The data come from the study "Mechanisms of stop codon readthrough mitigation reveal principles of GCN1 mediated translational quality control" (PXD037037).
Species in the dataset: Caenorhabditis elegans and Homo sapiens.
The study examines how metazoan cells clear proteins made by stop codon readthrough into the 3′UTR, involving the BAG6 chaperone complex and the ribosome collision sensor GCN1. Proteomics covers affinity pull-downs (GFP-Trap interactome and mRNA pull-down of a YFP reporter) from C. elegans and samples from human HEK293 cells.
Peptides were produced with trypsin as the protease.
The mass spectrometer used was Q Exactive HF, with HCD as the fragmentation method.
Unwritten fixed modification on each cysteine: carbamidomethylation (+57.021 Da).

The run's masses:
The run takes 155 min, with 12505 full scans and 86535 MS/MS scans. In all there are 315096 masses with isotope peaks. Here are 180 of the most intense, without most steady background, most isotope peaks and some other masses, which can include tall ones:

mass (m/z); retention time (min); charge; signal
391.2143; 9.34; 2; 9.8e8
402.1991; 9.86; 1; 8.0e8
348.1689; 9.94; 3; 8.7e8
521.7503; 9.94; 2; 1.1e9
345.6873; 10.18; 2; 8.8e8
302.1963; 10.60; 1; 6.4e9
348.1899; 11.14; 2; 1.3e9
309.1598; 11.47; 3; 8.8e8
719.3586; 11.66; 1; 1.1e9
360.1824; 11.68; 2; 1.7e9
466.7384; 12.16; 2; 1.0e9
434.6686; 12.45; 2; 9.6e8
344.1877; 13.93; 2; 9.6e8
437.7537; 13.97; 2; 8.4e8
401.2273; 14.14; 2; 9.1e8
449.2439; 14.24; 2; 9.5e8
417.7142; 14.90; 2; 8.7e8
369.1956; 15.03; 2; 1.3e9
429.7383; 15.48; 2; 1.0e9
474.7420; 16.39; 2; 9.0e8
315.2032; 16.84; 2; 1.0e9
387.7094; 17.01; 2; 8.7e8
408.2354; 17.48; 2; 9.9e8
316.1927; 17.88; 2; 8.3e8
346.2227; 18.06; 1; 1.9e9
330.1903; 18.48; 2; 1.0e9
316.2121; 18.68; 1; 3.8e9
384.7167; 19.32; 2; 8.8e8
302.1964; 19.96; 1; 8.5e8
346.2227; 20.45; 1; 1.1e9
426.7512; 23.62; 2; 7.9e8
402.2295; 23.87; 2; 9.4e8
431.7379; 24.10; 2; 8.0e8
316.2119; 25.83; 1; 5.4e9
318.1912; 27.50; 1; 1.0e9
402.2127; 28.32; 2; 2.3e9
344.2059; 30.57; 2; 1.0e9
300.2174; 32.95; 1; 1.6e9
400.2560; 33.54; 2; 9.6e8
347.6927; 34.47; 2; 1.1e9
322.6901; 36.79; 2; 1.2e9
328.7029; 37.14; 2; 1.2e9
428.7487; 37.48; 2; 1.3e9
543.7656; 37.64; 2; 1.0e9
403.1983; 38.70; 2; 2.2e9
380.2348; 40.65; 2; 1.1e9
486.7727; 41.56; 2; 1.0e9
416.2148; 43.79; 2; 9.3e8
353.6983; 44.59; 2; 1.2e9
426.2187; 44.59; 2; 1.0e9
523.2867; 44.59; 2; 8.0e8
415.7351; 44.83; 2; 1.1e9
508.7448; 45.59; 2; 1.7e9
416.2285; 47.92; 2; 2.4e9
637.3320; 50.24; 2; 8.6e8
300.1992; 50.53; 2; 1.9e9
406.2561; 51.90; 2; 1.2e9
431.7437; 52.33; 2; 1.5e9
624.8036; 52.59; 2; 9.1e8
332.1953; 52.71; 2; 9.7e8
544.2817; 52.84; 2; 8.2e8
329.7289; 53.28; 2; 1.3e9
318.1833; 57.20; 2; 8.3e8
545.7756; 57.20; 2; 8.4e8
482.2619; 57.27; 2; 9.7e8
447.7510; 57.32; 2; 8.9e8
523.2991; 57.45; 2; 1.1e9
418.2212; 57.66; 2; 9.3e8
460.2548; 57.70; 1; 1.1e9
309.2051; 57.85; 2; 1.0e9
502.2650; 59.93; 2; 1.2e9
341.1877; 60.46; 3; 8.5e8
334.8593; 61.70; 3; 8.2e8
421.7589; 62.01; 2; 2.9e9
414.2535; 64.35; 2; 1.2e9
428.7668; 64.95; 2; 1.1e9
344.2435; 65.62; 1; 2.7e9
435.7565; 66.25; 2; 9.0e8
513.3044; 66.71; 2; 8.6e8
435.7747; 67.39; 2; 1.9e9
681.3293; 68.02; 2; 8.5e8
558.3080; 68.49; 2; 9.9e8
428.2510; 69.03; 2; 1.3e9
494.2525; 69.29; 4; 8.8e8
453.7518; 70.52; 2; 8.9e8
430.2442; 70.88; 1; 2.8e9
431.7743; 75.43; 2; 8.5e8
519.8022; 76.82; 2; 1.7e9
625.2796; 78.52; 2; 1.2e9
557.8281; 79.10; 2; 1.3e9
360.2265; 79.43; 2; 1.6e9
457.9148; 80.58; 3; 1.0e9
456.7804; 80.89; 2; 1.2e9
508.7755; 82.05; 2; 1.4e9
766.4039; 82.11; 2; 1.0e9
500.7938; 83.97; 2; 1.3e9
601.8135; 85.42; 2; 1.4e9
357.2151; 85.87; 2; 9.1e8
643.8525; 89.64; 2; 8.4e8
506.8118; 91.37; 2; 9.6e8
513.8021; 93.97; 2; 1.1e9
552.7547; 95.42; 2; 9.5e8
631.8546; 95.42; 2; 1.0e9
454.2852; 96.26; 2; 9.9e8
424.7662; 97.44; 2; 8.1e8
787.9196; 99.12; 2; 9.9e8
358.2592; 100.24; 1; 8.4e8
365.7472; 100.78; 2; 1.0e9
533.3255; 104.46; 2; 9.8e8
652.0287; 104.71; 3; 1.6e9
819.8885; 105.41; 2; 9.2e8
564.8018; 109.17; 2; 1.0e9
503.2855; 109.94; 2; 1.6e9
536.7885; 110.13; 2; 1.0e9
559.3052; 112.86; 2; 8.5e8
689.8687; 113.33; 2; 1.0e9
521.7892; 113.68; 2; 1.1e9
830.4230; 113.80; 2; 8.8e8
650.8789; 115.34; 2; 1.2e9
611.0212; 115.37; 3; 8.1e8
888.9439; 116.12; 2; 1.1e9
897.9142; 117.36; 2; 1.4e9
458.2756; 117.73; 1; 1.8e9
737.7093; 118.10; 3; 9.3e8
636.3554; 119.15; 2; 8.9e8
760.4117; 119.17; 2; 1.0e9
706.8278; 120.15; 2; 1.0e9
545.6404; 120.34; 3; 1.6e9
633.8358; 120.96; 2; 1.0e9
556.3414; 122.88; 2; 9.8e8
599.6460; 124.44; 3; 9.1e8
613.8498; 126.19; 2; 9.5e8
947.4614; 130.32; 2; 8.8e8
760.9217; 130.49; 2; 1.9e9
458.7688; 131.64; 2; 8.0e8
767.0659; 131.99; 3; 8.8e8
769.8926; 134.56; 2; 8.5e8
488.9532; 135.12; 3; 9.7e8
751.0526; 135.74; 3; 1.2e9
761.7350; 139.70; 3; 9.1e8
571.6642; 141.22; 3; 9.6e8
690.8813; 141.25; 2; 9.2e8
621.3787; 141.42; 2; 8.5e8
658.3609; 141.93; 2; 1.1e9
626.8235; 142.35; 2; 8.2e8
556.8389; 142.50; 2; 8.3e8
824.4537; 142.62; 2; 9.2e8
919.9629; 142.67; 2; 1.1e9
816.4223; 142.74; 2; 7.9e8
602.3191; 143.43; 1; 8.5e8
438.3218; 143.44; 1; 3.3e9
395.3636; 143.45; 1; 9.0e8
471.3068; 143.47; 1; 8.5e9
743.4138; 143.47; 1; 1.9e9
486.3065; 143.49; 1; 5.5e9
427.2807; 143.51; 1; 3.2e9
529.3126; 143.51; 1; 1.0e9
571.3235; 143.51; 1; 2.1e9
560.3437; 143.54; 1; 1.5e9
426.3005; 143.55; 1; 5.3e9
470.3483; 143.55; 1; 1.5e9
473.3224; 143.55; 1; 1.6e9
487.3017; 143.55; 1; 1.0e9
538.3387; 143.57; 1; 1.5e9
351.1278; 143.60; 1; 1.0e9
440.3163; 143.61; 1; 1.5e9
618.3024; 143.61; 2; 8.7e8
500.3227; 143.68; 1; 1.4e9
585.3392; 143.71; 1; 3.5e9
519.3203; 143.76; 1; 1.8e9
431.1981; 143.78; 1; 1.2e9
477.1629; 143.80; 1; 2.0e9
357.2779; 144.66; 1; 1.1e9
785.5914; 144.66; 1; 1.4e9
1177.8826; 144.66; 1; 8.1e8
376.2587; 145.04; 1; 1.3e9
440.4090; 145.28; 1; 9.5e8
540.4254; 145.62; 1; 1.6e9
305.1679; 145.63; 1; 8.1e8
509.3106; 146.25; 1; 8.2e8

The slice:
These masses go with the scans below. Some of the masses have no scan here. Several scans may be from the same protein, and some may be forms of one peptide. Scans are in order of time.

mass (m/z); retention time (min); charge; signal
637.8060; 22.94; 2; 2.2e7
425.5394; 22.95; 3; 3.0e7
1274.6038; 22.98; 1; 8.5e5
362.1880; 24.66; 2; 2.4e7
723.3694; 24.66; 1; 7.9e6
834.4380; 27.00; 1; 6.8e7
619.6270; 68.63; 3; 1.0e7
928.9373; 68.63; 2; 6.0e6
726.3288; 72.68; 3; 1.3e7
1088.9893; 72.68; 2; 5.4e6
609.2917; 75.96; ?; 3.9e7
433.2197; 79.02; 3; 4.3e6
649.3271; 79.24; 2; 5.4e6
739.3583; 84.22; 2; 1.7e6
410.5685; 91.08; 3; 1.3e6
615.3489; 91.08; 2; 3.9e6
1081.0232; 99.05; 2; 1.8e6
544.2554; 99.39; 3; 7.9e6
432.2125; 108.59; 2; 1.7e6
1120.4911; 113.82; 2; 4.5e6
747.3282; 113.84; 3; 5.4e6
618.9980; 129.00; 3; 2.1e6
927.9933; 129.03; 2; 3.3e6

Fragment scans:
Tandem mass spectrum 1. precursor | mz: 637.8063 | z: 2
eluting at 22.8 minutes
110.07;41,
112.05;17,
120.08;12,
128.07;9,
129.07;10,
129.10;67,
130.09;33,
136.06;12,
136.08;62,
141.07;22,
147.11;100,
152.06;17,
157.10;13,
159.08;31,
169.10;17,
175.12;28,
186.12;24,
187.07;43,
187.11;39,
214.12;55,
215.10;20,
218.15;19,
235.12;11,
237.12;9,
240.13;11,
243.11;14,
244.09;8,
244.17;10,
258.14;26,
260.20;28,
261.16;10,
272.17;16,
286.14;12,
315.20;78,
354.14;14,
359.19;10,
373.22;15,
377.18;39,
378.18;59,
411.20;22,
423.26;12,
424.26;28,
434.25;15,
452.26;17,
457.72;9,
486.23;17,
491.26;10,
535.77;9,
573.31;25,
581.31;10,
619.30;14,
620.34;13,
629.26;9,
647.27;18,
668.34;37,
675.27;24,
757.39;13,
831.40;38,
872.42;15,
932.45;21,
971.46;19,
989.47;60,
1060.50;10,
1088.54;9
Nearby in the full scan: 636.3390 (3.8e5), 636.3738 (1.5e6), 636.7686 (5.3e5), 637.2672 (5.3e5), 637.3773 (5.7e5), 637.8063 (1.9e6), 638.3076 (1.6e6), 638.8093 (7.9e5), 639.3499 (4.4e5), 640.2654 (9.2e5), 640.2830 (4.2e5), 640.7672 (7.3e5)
Peak identities:
110.07: H immonium
129.10: y1-H2O
130.09: y1-NH3
136.08: Y immonium
147.11: y1
157.10: int(VG)
159.08: a2
169.10: int(PA)
187.07: b2
187.11: int(DV-CO)
215.10: int(DV)
218.15: y2
235.12: int(HP)
258.14: a3
286.14: b3
315.20: y3
354.14: int(SEH)
434.25: y4-H2O
452.26: y4
457.72: y8-H2O^2
486.23: y9-H2O^2
535.77: y10-H2O^2
581.31: y5
668.34: y6
831.40: y7
932.45: y8
971.46: y9-H2O
989.47: y9
1088.54: y10
Match: ADVGTYSEHPAK
Confidence in the match: confident, 99%
Protein: Periplasmic protein (CELE_E04F6.9, Q19064)

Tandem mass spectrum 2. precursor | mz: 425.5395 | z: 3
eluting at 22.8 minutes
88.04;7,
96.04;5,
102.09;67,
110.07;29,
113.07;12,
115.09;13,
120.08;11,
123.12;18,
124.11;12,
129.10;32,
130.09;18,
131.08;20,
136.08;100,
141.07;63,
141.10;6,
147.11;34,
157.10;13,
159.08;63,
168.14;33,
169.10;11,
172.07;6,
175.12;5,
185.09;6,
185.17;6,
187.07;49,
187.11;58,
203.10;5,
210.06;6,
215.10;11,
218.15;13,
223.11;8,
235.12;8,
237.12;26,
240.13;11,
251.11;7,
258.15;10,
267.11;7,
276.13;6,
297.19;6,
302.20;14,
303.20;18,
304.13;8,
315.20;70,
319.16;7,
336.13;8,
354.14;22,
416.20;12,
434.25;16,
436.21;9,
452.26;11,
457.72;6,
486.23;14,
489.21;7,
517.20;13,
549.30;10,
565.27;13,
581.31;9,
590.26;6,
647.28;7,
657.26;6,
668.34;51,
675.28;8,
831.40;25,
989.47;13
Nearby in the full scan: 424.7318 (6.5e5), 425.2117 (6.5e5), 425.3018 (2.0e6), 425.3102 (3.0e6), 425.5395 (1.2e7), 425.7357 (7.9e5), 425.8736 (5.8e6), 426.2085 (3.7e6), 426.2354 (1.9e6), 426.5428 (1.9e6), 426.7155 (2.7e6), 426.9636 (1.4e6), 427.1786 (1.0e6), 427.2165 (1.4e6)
Same neutral mass as scan 1, at another charge and at about the same time. Shared peaks include that scan's y1, y2, y3, y4, y5, y6, y7 and y9.
Peak identities:
88.04: D immonium
110.07: H immonium
129.10: y1-H2O
130.09: y1-NH3
136.08: Y immonium
141.10: int(PA-CO)
147.11: y1
157.10: int(VG)
159.08: a2
169.10: int(PA)
187.07: b2
187.11: int(DV-CO)
215.10: int(DV)
218.15: y2
223.11: int(YS-CO)
235.12: int(HP)
251.11: int(YS)
258.15: a3
267.11: int(EH)
297.19: y3-H2O
315.20: y3
336.13: int(SEH-H2O)
354.14: int(SEH)
416.20: y7^2
434.25: y4-H2O
452.26: y4
457.72: y8-H2O^2
486.23: y9-H2O^2
517.20: int(YSEH)
581.31: y5
668.34: y6
831.40: y7
989.47: y9
Match: ADVGTYSEHPAK
Confidence in the match: confident, 99%
Protein: Periplasmic protein (CELE_E04F6.9, Q19064)

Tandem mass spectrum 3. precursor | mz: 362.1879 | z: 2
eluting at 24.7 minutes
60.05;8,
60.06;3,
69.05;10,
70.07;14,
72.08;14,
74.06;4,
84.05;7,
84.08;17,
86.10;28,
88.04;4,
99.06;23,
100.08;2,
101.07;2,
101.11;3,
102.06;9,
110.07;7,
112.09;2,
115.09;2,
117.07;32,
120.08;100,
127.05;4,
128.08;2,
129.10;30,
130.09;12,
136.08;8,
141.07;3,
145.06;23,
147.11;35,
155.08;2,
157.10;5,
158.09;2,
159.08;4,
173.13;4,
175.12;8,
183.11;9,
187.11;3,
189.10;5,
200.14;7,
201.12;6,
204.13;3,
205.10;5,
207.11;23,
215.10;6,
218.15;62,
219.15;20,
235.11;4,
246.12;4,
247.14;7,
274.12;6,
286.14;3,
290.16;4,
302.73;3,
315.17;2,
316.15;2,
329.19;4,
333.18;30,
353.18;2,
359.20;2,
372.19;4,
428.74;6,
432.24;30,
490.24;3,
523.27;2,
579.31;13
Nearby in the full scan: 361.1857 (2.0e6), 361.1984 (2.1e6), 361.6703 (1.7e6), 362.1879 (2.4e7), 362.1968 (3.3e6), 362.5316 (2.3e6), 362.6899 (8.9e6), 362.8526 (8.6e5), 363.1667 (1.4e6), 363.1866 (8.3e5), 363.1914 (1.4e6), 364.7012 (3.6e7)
Peak identities:
60.05: S immonium
72.08: V immonium
84.08: K-NH3 immonium
88.04: D immonium
101.11: K immonium
117.07: a2
120.08: F immonium
127.05: b2-H2O
129.10: y1-H2O
130.09: y1-NH3
145.06: b2
147.11: y1
187.11: int(VD-CO)
200.14: y2-H2O
201.12: y2-NH3
207.11: int(SF-CO)
215.10: int(VD)
218.15: y2
219.15: int(FV-CO)
235.11: int(SF)
247.14: int(FV)
274.12: b3-H2O
290.16: y5^2
315.17: y3-H2O
316.15: y3-NH3
333.18: y3
353.18: precursor-H2O^2
432.24: y4
579.31: y5
Match: GSFVDAK
Confidence in the match: fairly confident, 90%
Protein: Periplasmic protein (CELE_E04F6.9, Q19064)

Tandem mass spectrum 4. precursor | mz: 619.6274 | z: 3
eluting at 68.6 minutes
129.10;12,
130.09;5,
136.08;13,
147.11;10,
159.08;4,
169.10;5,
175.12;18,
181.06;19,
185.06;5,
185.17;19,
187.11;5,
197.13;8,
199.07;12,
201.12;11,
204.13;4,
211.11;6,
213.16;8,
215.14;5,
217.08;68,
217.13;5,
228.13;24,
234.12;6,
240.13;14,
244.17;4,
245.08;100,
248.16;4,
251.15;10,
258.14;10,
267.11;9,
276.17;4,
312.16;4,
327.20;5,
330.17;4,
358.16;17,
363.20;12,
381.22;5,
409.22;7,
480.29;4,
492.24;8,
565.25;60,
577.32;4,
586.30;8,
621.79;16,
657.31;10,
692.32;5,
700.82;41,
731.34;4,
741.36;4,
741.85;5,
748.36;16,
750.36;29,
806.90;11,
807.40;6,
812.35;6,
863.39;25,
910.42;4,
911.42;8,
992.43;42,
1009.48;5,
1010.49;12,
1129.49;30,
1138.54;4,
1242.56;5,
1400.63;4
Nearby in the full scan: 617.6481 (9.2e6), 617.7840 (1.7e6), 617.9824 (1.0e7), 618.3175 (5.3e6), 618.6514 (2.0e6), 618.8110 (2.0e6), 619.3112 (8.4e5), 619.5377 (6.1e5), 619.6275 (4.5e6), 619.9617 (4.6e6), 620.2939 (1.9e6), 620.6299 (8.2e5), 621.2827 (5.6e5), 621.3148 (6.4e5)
Peak identities:
159.08: int(SA)
169.10: int(VS-H2O)
175.12: y1
185.17: int(IV-CO)
187.11: int(VS)
213.16: int(IV)
217.08: a2
240.13: int(VSA-H2O)
245.08: b2
251.15: int(LH)
258.14: int(VSA)
267.11: int(HE)
276.17: y2
330.17: a3
358.16: b3
363.20: y3
409.22: int(SALH)
492.24: y4
565.25: y9^2
621.79: y10^2
657.31: y11^2
692.32: y12-NH3^2
700.82: y12^2
731.34: y6-NH3
741.85: y13-NH3^2
748.36: y6
750.36: y13^2
806.90: y14^2
863.39: y7
992.43: y8
1129.49: y9
Match: DEIVSALHEDQQESTR
Confidence in the match: confident, 99%
Protein: Isoform a of Allophagy receptor allo-1 (allo-1, Q9U389-2)

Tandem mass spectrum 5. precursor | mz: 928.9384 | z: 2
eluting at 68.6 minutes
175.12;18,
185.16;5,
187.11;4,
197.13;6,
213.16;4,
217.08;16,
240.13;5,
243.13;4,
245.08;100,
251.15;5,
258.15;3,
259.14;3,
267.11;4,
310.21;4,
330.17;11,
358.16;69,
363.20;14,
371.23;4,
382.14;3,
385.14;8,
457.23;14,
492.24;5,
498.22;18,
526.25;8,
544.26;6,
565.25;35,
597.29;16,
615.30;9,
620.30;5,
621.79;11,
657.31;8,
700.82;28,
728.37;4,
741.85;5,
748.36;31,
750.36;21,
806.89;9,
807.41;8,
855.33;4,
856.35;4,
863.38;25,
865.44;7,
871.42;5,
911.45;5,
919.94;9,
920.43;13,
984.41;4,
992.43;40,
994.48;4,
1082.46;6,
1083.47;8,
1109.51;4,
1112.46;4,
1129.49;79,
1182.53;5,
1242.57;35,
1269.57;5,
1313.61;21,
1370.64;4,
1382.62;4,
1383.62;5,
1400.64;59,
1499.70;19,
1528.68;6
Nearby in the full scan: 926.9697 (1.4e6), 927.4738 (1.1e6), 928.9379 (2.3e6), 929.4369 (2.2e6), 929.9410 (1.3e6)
The same neutral mass as scan 4, at another charge and at about the same time. Recurring here: that scan's y8, y9, y9^2, y10^2, y11^2, y12^2, y13^2 and y14^2.
Peak identities:
175.12: y1
185.16: int(IV-CO)
187.11: int(VS)
213.16: int(IV)
217.08: a2
240.13: int(VSA-H2O)
243.13: int(EI)
245.08: b2
251.15: int(LH)
258.15: int(VSA)
259.14: y2-NH3
267.11: int(HE)
330.17: a3
358.16: b3
363.20: y3
371.23: int(IVSA)
382.14: int(HED)
457.23: b4
492.24: y4
526.25: b5-H2O
544.26: b5
565.25: y9^2
597.29: b6-H2O
615.30: b6
620.30: y5
621.79: y10^2
657.31: y11^2
700.82: y12^2
728.37: b7
741.85: y13-NH3^2
748.36: y6
750.36: y13^2
806.89: y14^2
863.38: y7
865.44: b8
871.42: y15^2
919.94: precursor-H2O^2
920.43: precursor-NH3^2
992.43: y8
994.48: b9
1109.51: b10
1112.46: y9-NH3
1129.49: y9
1242.57: y10
1313.61: y11
1382.62: y12-H2O
1383.62: y12-NH3
1400.64: y12
1499.70: y13
Match: DEIVSALHEDQQESTR
Confidence in the match: confident, 99%
Protein: Isoform a of Allophagy receptor allo-1 (allo-1, Q9U389-2)

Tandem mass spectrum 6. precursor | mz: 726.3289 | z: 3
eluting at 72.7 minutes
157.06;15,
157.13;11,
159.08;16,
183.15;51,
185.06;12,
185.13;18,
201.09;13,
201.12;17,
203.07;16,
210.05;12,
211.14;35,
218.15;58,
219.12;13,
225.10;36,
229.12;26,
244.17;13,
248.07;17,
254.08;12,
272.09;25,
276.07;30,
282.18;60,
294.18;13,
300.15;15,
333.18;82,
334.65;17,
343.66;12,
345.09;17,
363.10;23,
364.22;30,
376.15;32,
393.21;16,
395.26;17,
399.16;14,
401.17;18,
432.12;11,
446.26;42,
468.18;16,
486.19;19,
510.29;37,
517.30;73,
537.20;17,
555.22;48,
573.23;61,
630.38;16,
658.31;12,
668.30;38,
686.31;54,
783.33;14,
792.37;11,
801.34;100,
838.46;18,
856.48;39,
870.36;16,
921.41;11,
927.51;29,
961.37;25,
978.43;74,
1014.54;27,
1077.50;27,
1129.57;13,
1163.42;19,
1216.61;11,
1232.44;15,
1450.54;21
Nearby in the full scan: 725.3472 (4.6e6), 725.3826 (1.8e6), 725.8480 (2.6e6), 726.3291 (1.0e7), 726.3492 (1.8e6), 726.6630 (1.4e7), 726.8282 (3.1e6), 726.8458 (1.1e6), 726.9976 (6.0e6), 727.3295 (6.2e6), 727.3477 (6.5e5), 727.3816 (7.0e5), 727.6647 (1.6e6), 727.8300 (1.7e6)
Peak identities:
157.13: int(IA-CO)
159.08: int(SA)
183.15: int(PI-CO)
185.06: int(SD-H2O)
185.13: int(IA)
201.09: int(AE)
201.12: y2-NH3
203.07: int(SD)
211.14: int(PI)
218.15: y2
225.10: b2
229.12: int(LD)
248.07: int(CS)
276.07: int(DC)
282.18: int(PIA)
300.15: int(AID)
333.18: y3
334.65: b7-H2O^2
343.66: b7^2
345.09: int(DCS-H2O)
363.10: int(DCS)
364.22: y7^2
395.26: int(PIAI)
399.16: b4
401.17: b8^2
446.26: y4
468.18: b5-H2O
486.19: b5
510.29: int(PIAID)
517.30: y5
555.22: b6-H2O
573.23: b6
630.38: y6
658.31: a7
668.30: b7-H2O
686.31: b7
783.33: b8-H2O
801.34: b8
838.46: y8-H2O
856.48: y8
927.51: y9
961.37: b9
1014.54: y10
1129.57: y11
1163.42: b11
1216.61: y12
1232.44: b12-H2O
1450.54: b14
Match: HSSSSSLDCSDSAEPIAIDAK
Confidence in the match: confident, 99%
Protein: Transmembrane 9 superfamily member (tag-123, O17388)

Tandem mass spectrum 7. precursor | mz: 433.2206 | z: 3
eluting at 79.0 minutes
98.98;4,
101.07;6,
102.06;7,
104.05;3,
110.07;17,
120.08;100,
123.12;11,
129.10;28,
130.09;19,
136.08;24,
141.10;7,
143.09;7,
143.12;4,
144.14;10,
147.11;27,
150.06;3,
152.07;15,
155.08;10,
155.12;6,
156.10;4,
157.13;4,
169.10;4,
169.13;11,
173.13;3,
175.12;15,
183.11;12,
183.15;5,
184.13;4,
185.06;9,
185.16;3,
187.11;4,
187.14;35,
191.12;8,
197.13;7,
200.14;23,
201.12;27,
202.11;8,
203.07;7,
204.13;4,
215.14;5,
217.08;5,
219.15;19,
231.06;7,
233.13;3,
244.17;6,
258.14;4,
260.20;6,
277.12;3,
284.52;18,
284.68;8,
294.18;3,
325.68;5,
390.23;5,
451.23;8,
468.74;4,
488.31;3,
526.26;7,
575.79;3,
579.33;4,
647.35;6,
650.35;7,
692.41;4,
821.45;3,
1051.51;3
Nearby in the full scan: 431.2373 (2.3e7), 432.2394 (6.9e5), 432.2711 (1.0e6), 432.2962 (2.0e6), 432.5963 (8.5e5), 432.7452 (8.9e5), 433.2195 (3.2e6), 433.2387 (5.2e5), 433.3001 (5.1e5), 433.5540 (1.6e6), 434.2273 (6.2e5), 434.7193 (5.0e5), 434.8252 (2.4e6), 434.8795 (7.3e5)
Peak identities:
102.06: E immonium
120.08: F immonium
129.10: y1-H2O
130.09: y1-NH3
147.11: y1
219.15: a2
258.14: y2-H2O
468.74: y7^2
526.26: y8^2
575.79: y9^2
579.33: y4
692.41: y5
821.45: y6
1051.51: y8
Match: FVDDEIRFEK
Confidence in the match: confident, 99%
Protein: Trehalose-phosphatase (gob-1, Q9XTQ5)

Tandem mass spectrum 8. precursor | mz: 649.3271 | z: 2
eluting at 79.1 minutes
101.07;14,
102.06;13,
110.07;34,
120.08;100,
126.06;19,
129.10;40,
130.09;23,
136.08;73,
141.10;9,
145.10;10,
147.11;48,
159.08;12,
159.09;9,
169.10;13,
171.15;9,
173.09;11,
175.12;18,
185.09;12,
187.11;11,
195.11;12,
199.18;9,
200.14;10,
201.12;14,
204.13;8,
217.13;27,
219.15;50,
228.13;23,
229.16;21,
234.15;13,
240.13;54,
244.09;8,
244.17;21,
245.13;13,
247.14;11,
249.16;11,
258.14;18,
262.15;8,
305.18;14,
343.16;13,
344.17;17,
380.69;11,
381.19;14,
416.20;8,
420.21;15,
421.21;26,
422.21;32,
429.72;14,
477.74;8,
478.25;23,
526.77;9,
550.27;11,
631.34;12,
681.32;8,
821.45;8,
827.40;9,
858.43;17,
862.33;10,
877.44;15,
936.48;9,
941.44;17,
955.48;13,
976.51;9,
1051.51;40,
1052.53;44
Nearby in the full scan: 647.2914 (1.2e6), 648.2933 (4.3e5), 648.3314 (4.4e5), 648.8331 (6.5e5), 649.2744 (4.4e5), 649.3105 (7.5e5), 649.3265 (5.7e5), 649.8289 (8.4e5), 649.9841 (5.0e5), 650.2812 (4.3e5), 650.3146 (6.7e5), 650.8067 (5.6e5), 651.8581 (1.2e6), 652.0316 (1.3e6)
Same neutral mass as scan 7, at another charge and at about the same time. Recurring here: that scan's y1, y6 and y8.
Peak identities:
102.06: E immonium
120.08: F immonium
129.10: y1-H2O
130.09: y1-NH3
147.11: y1
219.15: a2
247.14: b2
258.14: y2-H2O
821.45: y6
936.48: y7
1051.51: y8
Match: FVDDEIRFEK
Confidence in the match: fairly confident, 90%
Protein: Trehalose-phosphatase (gob-1, Q9XTQ5)

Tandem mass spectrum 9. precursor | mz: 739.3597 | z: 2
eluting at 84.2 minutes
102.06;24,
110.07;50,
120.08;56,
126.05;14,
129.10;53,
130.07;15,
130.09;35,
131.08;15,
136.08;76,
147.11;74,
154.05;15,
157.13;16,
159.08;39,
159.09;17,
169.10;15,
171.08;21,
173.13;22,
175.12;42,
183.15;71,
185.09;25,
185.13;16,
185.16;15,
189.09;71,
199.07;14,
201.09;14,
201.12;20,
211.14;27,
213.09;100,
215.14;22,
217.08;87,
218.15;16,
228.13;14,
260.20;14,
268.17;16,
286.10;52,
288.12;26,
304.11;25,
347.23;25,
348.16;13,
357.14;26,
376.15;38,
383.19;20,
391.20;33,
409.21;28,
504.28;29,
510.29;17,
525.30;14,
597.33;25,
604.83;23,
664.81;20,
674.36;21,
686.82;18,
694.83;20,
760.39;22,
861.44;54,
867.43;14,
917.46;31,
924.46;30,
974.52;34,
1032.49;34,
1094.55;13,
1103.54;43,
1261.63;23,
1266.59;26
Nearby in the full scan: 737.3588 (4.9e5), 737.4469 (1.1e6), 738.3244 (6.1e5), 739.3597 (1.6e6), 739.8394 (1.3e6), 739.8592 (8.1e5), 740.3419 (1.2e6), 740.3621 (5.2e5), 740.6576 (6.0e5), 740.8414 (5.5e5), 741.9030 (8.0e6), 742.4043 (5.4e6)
Peak identities:
102.06: E immonium
129.10: y1-H2O
130.09: y1-NH3
136.08: Y immonium
147.11: y1
189.09: a2
199.07: b2-H2O
217.08: b2
260.20: y2
286.10: b3-H2O
288.12: int(ESA)
304.11: b3
347.23: y3
357.14: b4-H2O
510.29: y4
597.33: y5
760.39: y6
861.44: y7
974.52: y8
1261.63: y11
Match: SESAEITYSYSIK
Confidence in the match: confident, 99%
Protein: Transmembrane 9 superfamily member (tag-123, O17388)

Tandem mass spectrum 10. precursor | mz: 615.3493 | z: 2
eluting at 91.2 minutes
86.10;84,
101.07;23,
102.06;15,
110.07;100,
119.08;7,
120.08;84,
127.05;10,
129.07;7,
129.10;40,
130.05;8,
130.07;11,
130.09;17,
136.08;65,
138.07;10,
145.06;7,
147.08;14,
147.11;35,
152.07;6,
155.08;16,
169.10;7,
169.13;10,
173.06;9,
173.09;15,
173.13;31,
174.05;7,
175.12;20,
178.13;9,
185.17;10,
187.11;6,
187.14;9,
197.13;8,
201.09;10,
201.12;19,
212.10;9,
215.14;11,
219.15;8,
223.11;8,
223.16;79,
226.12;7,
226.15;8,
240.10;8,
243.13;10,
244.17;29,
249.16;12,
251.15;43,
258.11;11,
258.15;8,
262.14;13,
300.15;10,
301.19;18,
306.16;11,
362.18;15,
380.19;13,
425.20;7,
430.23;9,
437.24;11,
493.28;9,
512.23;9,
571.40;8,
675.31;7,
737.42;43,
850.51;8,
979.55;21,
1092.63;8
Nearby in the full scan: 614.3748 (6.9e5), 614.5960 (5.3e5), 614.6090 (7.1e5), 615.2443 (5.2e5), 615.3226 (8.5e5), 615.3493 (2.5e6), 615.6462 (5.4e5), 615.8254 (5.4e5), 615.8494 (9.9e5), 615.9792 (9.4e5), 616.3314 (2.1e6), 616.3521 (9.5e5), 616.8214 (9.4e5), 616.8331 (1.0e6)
Peak identities:
86.10: L/I immonium
102.06: E immonium
110.07: H immonium
129.10: y1-H2O
130.09: y1-NH3
147.11: y1
155.08: int(GP)
215.14: int(IE-CO)
223.16: a2
226.15: y2-H2O
243.13: int(IE)
244.17: y2
251.15: b2
300.15: int(IEG)
301.19: y3
362.18: b3-H2O
380.19: b3
430.23: y4
437.24: int(ELPP)
493.28: b4
737.42: y7
850.51: y8
979.55: y9
1092.63: y10
Match: HIELPPIEGPK
Confidence in the match: confident, 99%
Protein: Set1/Ash2 histone methyltransferase complex subunit ash-2 (ash-2, G5EFZ3)

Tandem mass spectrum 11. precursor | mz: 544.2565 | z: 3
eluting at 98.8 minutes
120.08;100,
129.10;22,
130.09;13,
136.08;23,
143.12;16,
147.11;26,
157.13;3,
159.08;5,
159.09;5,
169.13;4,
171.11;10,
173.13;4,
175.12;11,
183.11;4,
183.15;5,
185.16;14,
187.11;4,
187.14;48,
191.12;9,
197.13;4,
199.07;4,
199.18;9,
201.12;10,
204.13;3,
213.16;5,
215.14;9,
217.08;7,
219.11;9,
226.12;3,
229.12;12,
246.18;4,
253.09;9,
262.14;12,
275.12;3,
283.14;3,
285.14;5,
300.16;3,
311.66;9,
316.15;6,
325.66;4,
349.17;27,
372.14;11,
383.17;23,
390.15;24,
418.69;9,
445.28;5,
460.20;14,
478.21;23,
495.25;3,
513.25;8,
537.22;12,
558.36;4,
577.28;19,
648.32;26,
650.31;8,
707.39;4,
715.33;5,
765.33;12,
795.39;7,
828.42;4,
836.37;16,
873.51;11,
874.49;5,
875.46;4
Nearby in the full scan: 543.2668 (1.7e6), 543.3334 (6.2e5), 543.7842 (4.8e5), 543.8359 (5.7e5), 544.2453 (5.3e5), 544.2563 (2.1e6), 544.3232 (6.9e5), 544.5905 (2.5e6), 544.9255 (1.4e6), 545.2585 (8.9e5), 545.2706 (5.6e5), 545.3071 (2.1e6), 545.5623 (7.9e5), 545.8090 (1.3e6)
Peak identities:
120.08: F immonium
129.10: y1-H2O
130.09: y1-NH3
143.12: int(AV-CO)
147.11: y1
171.11: int(AV)
191.12: int(AF-CO)
199.07: int(ES-H2O)
201.12: int(LD-CO)
217.08: int(ES)
219.11: int(AF)
229.12: int(LD)
253.09: b2
262.14: y2
275.12: int(HH)
300.16: int(LDA)
316.15: y6-NH3^2
325.66: b5^2
349.17: y3
372.14: b3-H2O
383.17: b6^2
390.15: b3
418.69: b7^2
460.20: y4-H2O
478.21: y4
513.25: int(HFLD)
537.22: b4
577.28: y5
648.32: y6
650.31: b5
765.33: b6
795.39: y7
836.37: b7
Match: DHHFLDAFAVESDK
Confidence in the match: confident, 99%
Protein: Trehalose-phosphatase (gob-1, Q9XTQ5)

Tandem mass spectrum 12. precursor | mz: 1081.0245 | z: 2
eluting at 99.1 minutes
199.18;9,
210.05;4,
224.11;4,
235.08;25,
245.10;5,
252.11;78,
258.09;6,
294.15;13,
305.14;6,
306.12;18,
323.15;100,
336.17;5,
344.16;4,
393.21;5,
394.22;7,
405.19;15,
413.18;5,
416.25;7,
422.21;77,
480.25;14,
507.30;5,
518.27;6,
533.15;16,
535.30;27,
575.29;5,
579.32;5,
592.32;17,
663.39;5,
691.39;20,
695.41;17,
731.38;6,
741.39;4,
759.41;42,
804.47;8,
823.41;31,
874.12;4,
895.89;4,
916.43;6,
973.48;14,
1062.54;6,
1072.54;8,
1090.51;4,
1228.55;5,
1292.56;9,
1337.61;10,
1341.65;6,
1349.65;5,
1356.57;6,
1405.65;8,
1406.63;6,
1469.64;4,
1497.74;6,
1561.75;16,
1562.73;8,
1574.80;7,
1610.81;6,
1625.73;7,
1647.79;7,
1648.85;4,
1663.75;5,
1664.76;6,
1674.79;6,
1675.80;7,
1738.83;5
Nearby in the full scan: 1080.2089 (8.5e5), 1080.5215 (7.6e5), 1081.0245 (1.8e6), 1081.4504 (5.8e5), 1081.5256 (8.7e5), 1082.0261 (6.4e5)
Peak identities: none made
Match: no confident match

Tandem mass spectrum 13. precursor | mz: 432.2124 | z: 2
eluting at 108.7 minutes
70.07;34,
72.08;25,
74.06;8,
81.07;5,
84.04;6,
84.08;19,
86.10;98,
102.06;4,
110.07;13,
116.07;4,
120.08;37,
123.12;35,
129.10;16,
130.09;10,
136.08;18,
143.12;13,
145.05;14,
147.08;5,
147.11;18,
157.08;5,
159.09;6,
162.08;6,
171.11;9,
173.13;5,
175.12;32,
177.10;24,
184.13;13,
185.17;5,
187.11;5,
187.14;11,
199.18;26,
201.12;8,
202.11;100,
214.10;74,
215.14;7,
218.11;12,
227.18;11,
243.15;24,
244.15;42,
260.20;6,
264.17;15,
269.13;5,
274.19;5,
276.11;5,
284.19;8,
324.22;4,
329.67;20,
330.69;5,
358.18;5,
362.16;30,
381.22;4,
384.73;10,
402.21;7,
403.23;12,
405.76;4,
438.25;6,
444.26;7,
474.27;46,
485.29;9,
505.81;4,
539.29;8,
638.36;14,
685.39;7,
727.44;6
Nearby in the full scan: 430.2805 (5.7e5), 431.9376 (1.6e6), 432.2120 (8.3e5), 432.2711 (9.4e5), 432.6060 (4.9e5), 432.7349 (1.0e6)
Peak identities: none made
Match: none found

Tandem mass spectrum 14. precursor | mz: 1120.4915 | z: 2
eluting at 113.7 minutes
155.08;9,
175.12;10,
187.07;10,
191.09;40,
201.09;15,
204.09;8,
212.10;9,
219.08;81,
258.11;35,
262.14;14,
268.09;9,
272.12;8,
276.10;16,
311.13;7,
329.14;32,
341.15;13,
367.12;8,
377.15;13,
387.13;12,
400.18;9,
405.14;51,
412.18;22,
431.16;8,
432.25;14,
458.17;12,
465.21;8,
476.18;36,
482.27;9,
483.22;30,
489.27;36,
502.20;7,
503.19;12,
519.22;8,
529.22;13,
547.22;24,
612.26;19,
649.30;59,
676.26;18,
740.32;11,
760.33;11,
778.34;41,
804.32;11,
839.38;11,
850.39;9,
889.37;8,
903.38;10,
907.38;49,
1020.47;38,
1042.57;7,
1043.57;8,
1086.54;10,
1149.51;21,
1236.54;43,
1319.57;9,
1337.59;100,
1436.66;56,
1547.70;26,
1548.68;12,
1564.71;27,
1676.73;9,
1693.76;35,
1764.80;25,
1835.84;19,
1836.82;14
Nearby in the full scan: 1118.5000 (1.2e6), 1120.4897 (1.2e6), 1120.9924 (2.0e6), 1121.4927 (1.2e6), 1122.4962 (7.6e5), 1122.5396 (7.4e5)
Peak identities:
155.08: b2-CH4SO
187.07: int(GE)
191.09: a2
201.09: int(EA)
212.10: b3-CH4SO
219.08: b2
258.11: int(EQ)
262.14: y2
272.12: int(EAA)
276.10: b3
311.13: int(AEQ-H2O)
329.14: int(AEQ)
341.15: b4-CH4SO
377.15: a4
387.13: b4-H2O
400.18: int(AAEQ)
405.14: b4
412.18: b5-CH4SO
432.25: y4
458.17: b5-H2O
476.18: b5
483.22: b6-CH4SO
489.27: y5
519.22: a6
547.22: b6
612.26: b7-CH4SO
649.30: y6
676.26: b7
740.32: b8-CH4SO
760.33: y7-H2O
778.34: y7
804.32: b8
839.38: b9-CH4SO
889.37: y8-H2O
903.38: b9
907.38: y8
1020.47: y9
1149.51: y10
1236.54: y11
1319.57: y12-H2O
1337.59: y12
1436.66: y13
1547.70: y14-NH3
1564.71: y14
1676.73: y15-NH3
1693.76: y15
1764.80: y16
1835.84: y17
Match: M(+15.99)AGEAAEQVTSEIEECGGLDK
Confidence in the match: confident, 99%
Protein: Importin subunit alpha-3 (ima-3, Q19969)

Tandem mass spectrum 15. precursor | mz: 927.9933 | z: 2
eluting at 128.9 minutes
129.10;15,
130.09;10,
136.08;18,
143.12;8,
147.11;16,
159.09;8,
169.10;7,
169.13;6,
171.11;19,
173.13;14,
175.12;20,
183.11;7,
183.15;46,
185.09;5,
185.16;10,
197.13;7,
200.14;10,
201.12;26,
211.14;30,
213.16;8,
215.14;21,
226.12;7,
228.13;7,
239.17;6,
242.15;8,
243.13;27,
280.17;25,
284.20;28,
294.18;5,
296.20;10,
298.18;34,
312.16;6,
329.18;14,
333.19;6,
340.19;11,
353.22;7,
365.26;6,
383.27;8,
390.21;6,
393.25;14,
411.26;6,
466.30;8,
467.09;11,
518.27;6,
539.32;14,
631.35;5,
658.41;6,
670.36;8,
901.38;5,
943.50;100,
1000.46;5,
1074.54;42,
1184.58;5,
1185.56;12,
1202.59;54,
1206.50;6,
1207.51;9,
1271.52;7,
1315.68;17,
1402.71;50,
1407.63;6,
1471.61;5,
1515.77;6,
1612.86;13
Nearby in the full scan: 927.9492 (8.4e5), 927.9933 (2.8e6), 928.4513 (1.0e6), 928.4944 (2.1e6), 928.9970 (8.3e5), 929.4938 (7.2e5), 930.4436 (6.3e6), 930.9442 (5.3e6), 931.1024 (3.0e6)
Peak identities:
173.13: int(IS-CO)
175.12: y1
183.11: int(IS-H2O)
183.15: int(PI-CO)
201.12: int(IS)
211.14: int(PI)
215.14: a2
242.15: int(IQ)
243.13: b2
280.17: int(PIS-H2O)
298.18: int(PIS)
329.18: int(SIQ)
340.19: b3
390.21: y3
411.26: int(PISI)
518.27: y4
539.32: int(PISIQ)
631.35: y5
670.36: int(PISIQM)
943.50: y8
1074.54: y9
1184.58: y10-H2O
1185.56: y10-NH3
1202.59: y10
1315.68: y11
1402.71: y12
1612.86: y14
Match: IEPISIQMPNTLQSQR
Confidence in the match: confident, 99%
Protein: Isoform a of Allophagy receptor allo-1 (allo-1, Q9U389-2) (or a close relative)

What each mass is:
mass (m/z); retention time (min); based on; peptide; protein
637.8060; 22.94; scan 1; ADVGTYSEHPAK; Periplasmic protein (Q19064)
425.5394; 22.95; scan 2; ADVGTYSEHPAK; Periplasmic protein (Q19064)
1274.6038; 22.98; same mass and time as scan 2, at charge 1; ADVGTYSEHPAK; Periplasmic protein (Q19064)
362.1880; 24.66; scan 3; GSFVDAK; Periplasmic protein (Q19064)
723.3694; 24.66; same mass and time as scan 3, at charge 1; GSFVDAK; Periplasmic protein (Q19064)
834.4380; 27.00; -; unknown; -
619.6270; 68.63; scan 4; DEIVSALHEDQQESTR; allo-1
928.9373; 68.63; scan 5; DEIVSALHEDQQESTR; allo-1
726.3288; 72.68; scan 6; HSSSSSLDCSDSAEPIAIDAK; tag-123
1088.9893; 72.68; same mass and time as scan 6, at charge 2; HSSSSSLDCSDSAEPIAIDAK; tag-123
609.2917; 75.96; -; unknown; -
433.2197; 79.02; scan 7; FVDDEIRFEK; gob-1
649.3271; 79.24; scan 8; FVDDEIRFEK; gob-1
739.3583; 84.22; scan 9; SESAEITYSYSIK; tag-123
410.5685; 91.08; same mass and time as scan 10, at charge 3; HIELPPIEGPK; ash-2
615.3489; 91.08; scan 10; HIELPPIEGPK; ash-2
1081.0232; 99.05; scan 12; unknown; -
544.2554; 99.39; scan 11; DHHFLDAFAVESDK; gob-1
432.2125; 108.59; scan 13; unknown; -
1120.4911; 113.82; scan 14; M(+15.99)AGEAAEQVTSEIEECGGLDK; ima-3
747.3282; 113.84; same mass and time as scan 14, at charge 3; M(+15.99)AGEAAEQVTSEIEECGGLDK; ima-3
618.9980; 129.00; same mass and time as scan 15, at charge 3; IEPISIQMPNTLQSQR; allo-1 (or a close relative)
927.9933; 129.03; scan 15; IEPISIQMPNTLQSQR; allo-1 (or a close relative)

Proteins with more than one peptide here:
- Scans 1, 2 and 3: 2 peptides of Periplasmic protein (CELE_E04F6.9, Q19064). These scans cover residues 63-69 and 93-104 of its 128 residues.
- Scans 4, 5 and 15: 2 peptides of Isoform a of Allophagy receptor allo-1 (allo-1, Q9U389-2). These scans cover residues 38-53 and 346-361 of its 388 residues. 1 of the peptides could also come from a close relative.
- Scans 6 and 9: 2 peptides of Transmembrane 9 superfamily member (tag-123, O17388). These scans cover residues 234-267 of its 655 residues.
- Scans 7, 8 and 11: 2 peptides of Trehalose-phosphatase (gob-1, Q9XTQ5). These scans cover residues 92-105 and 126-135 of its 439 residues.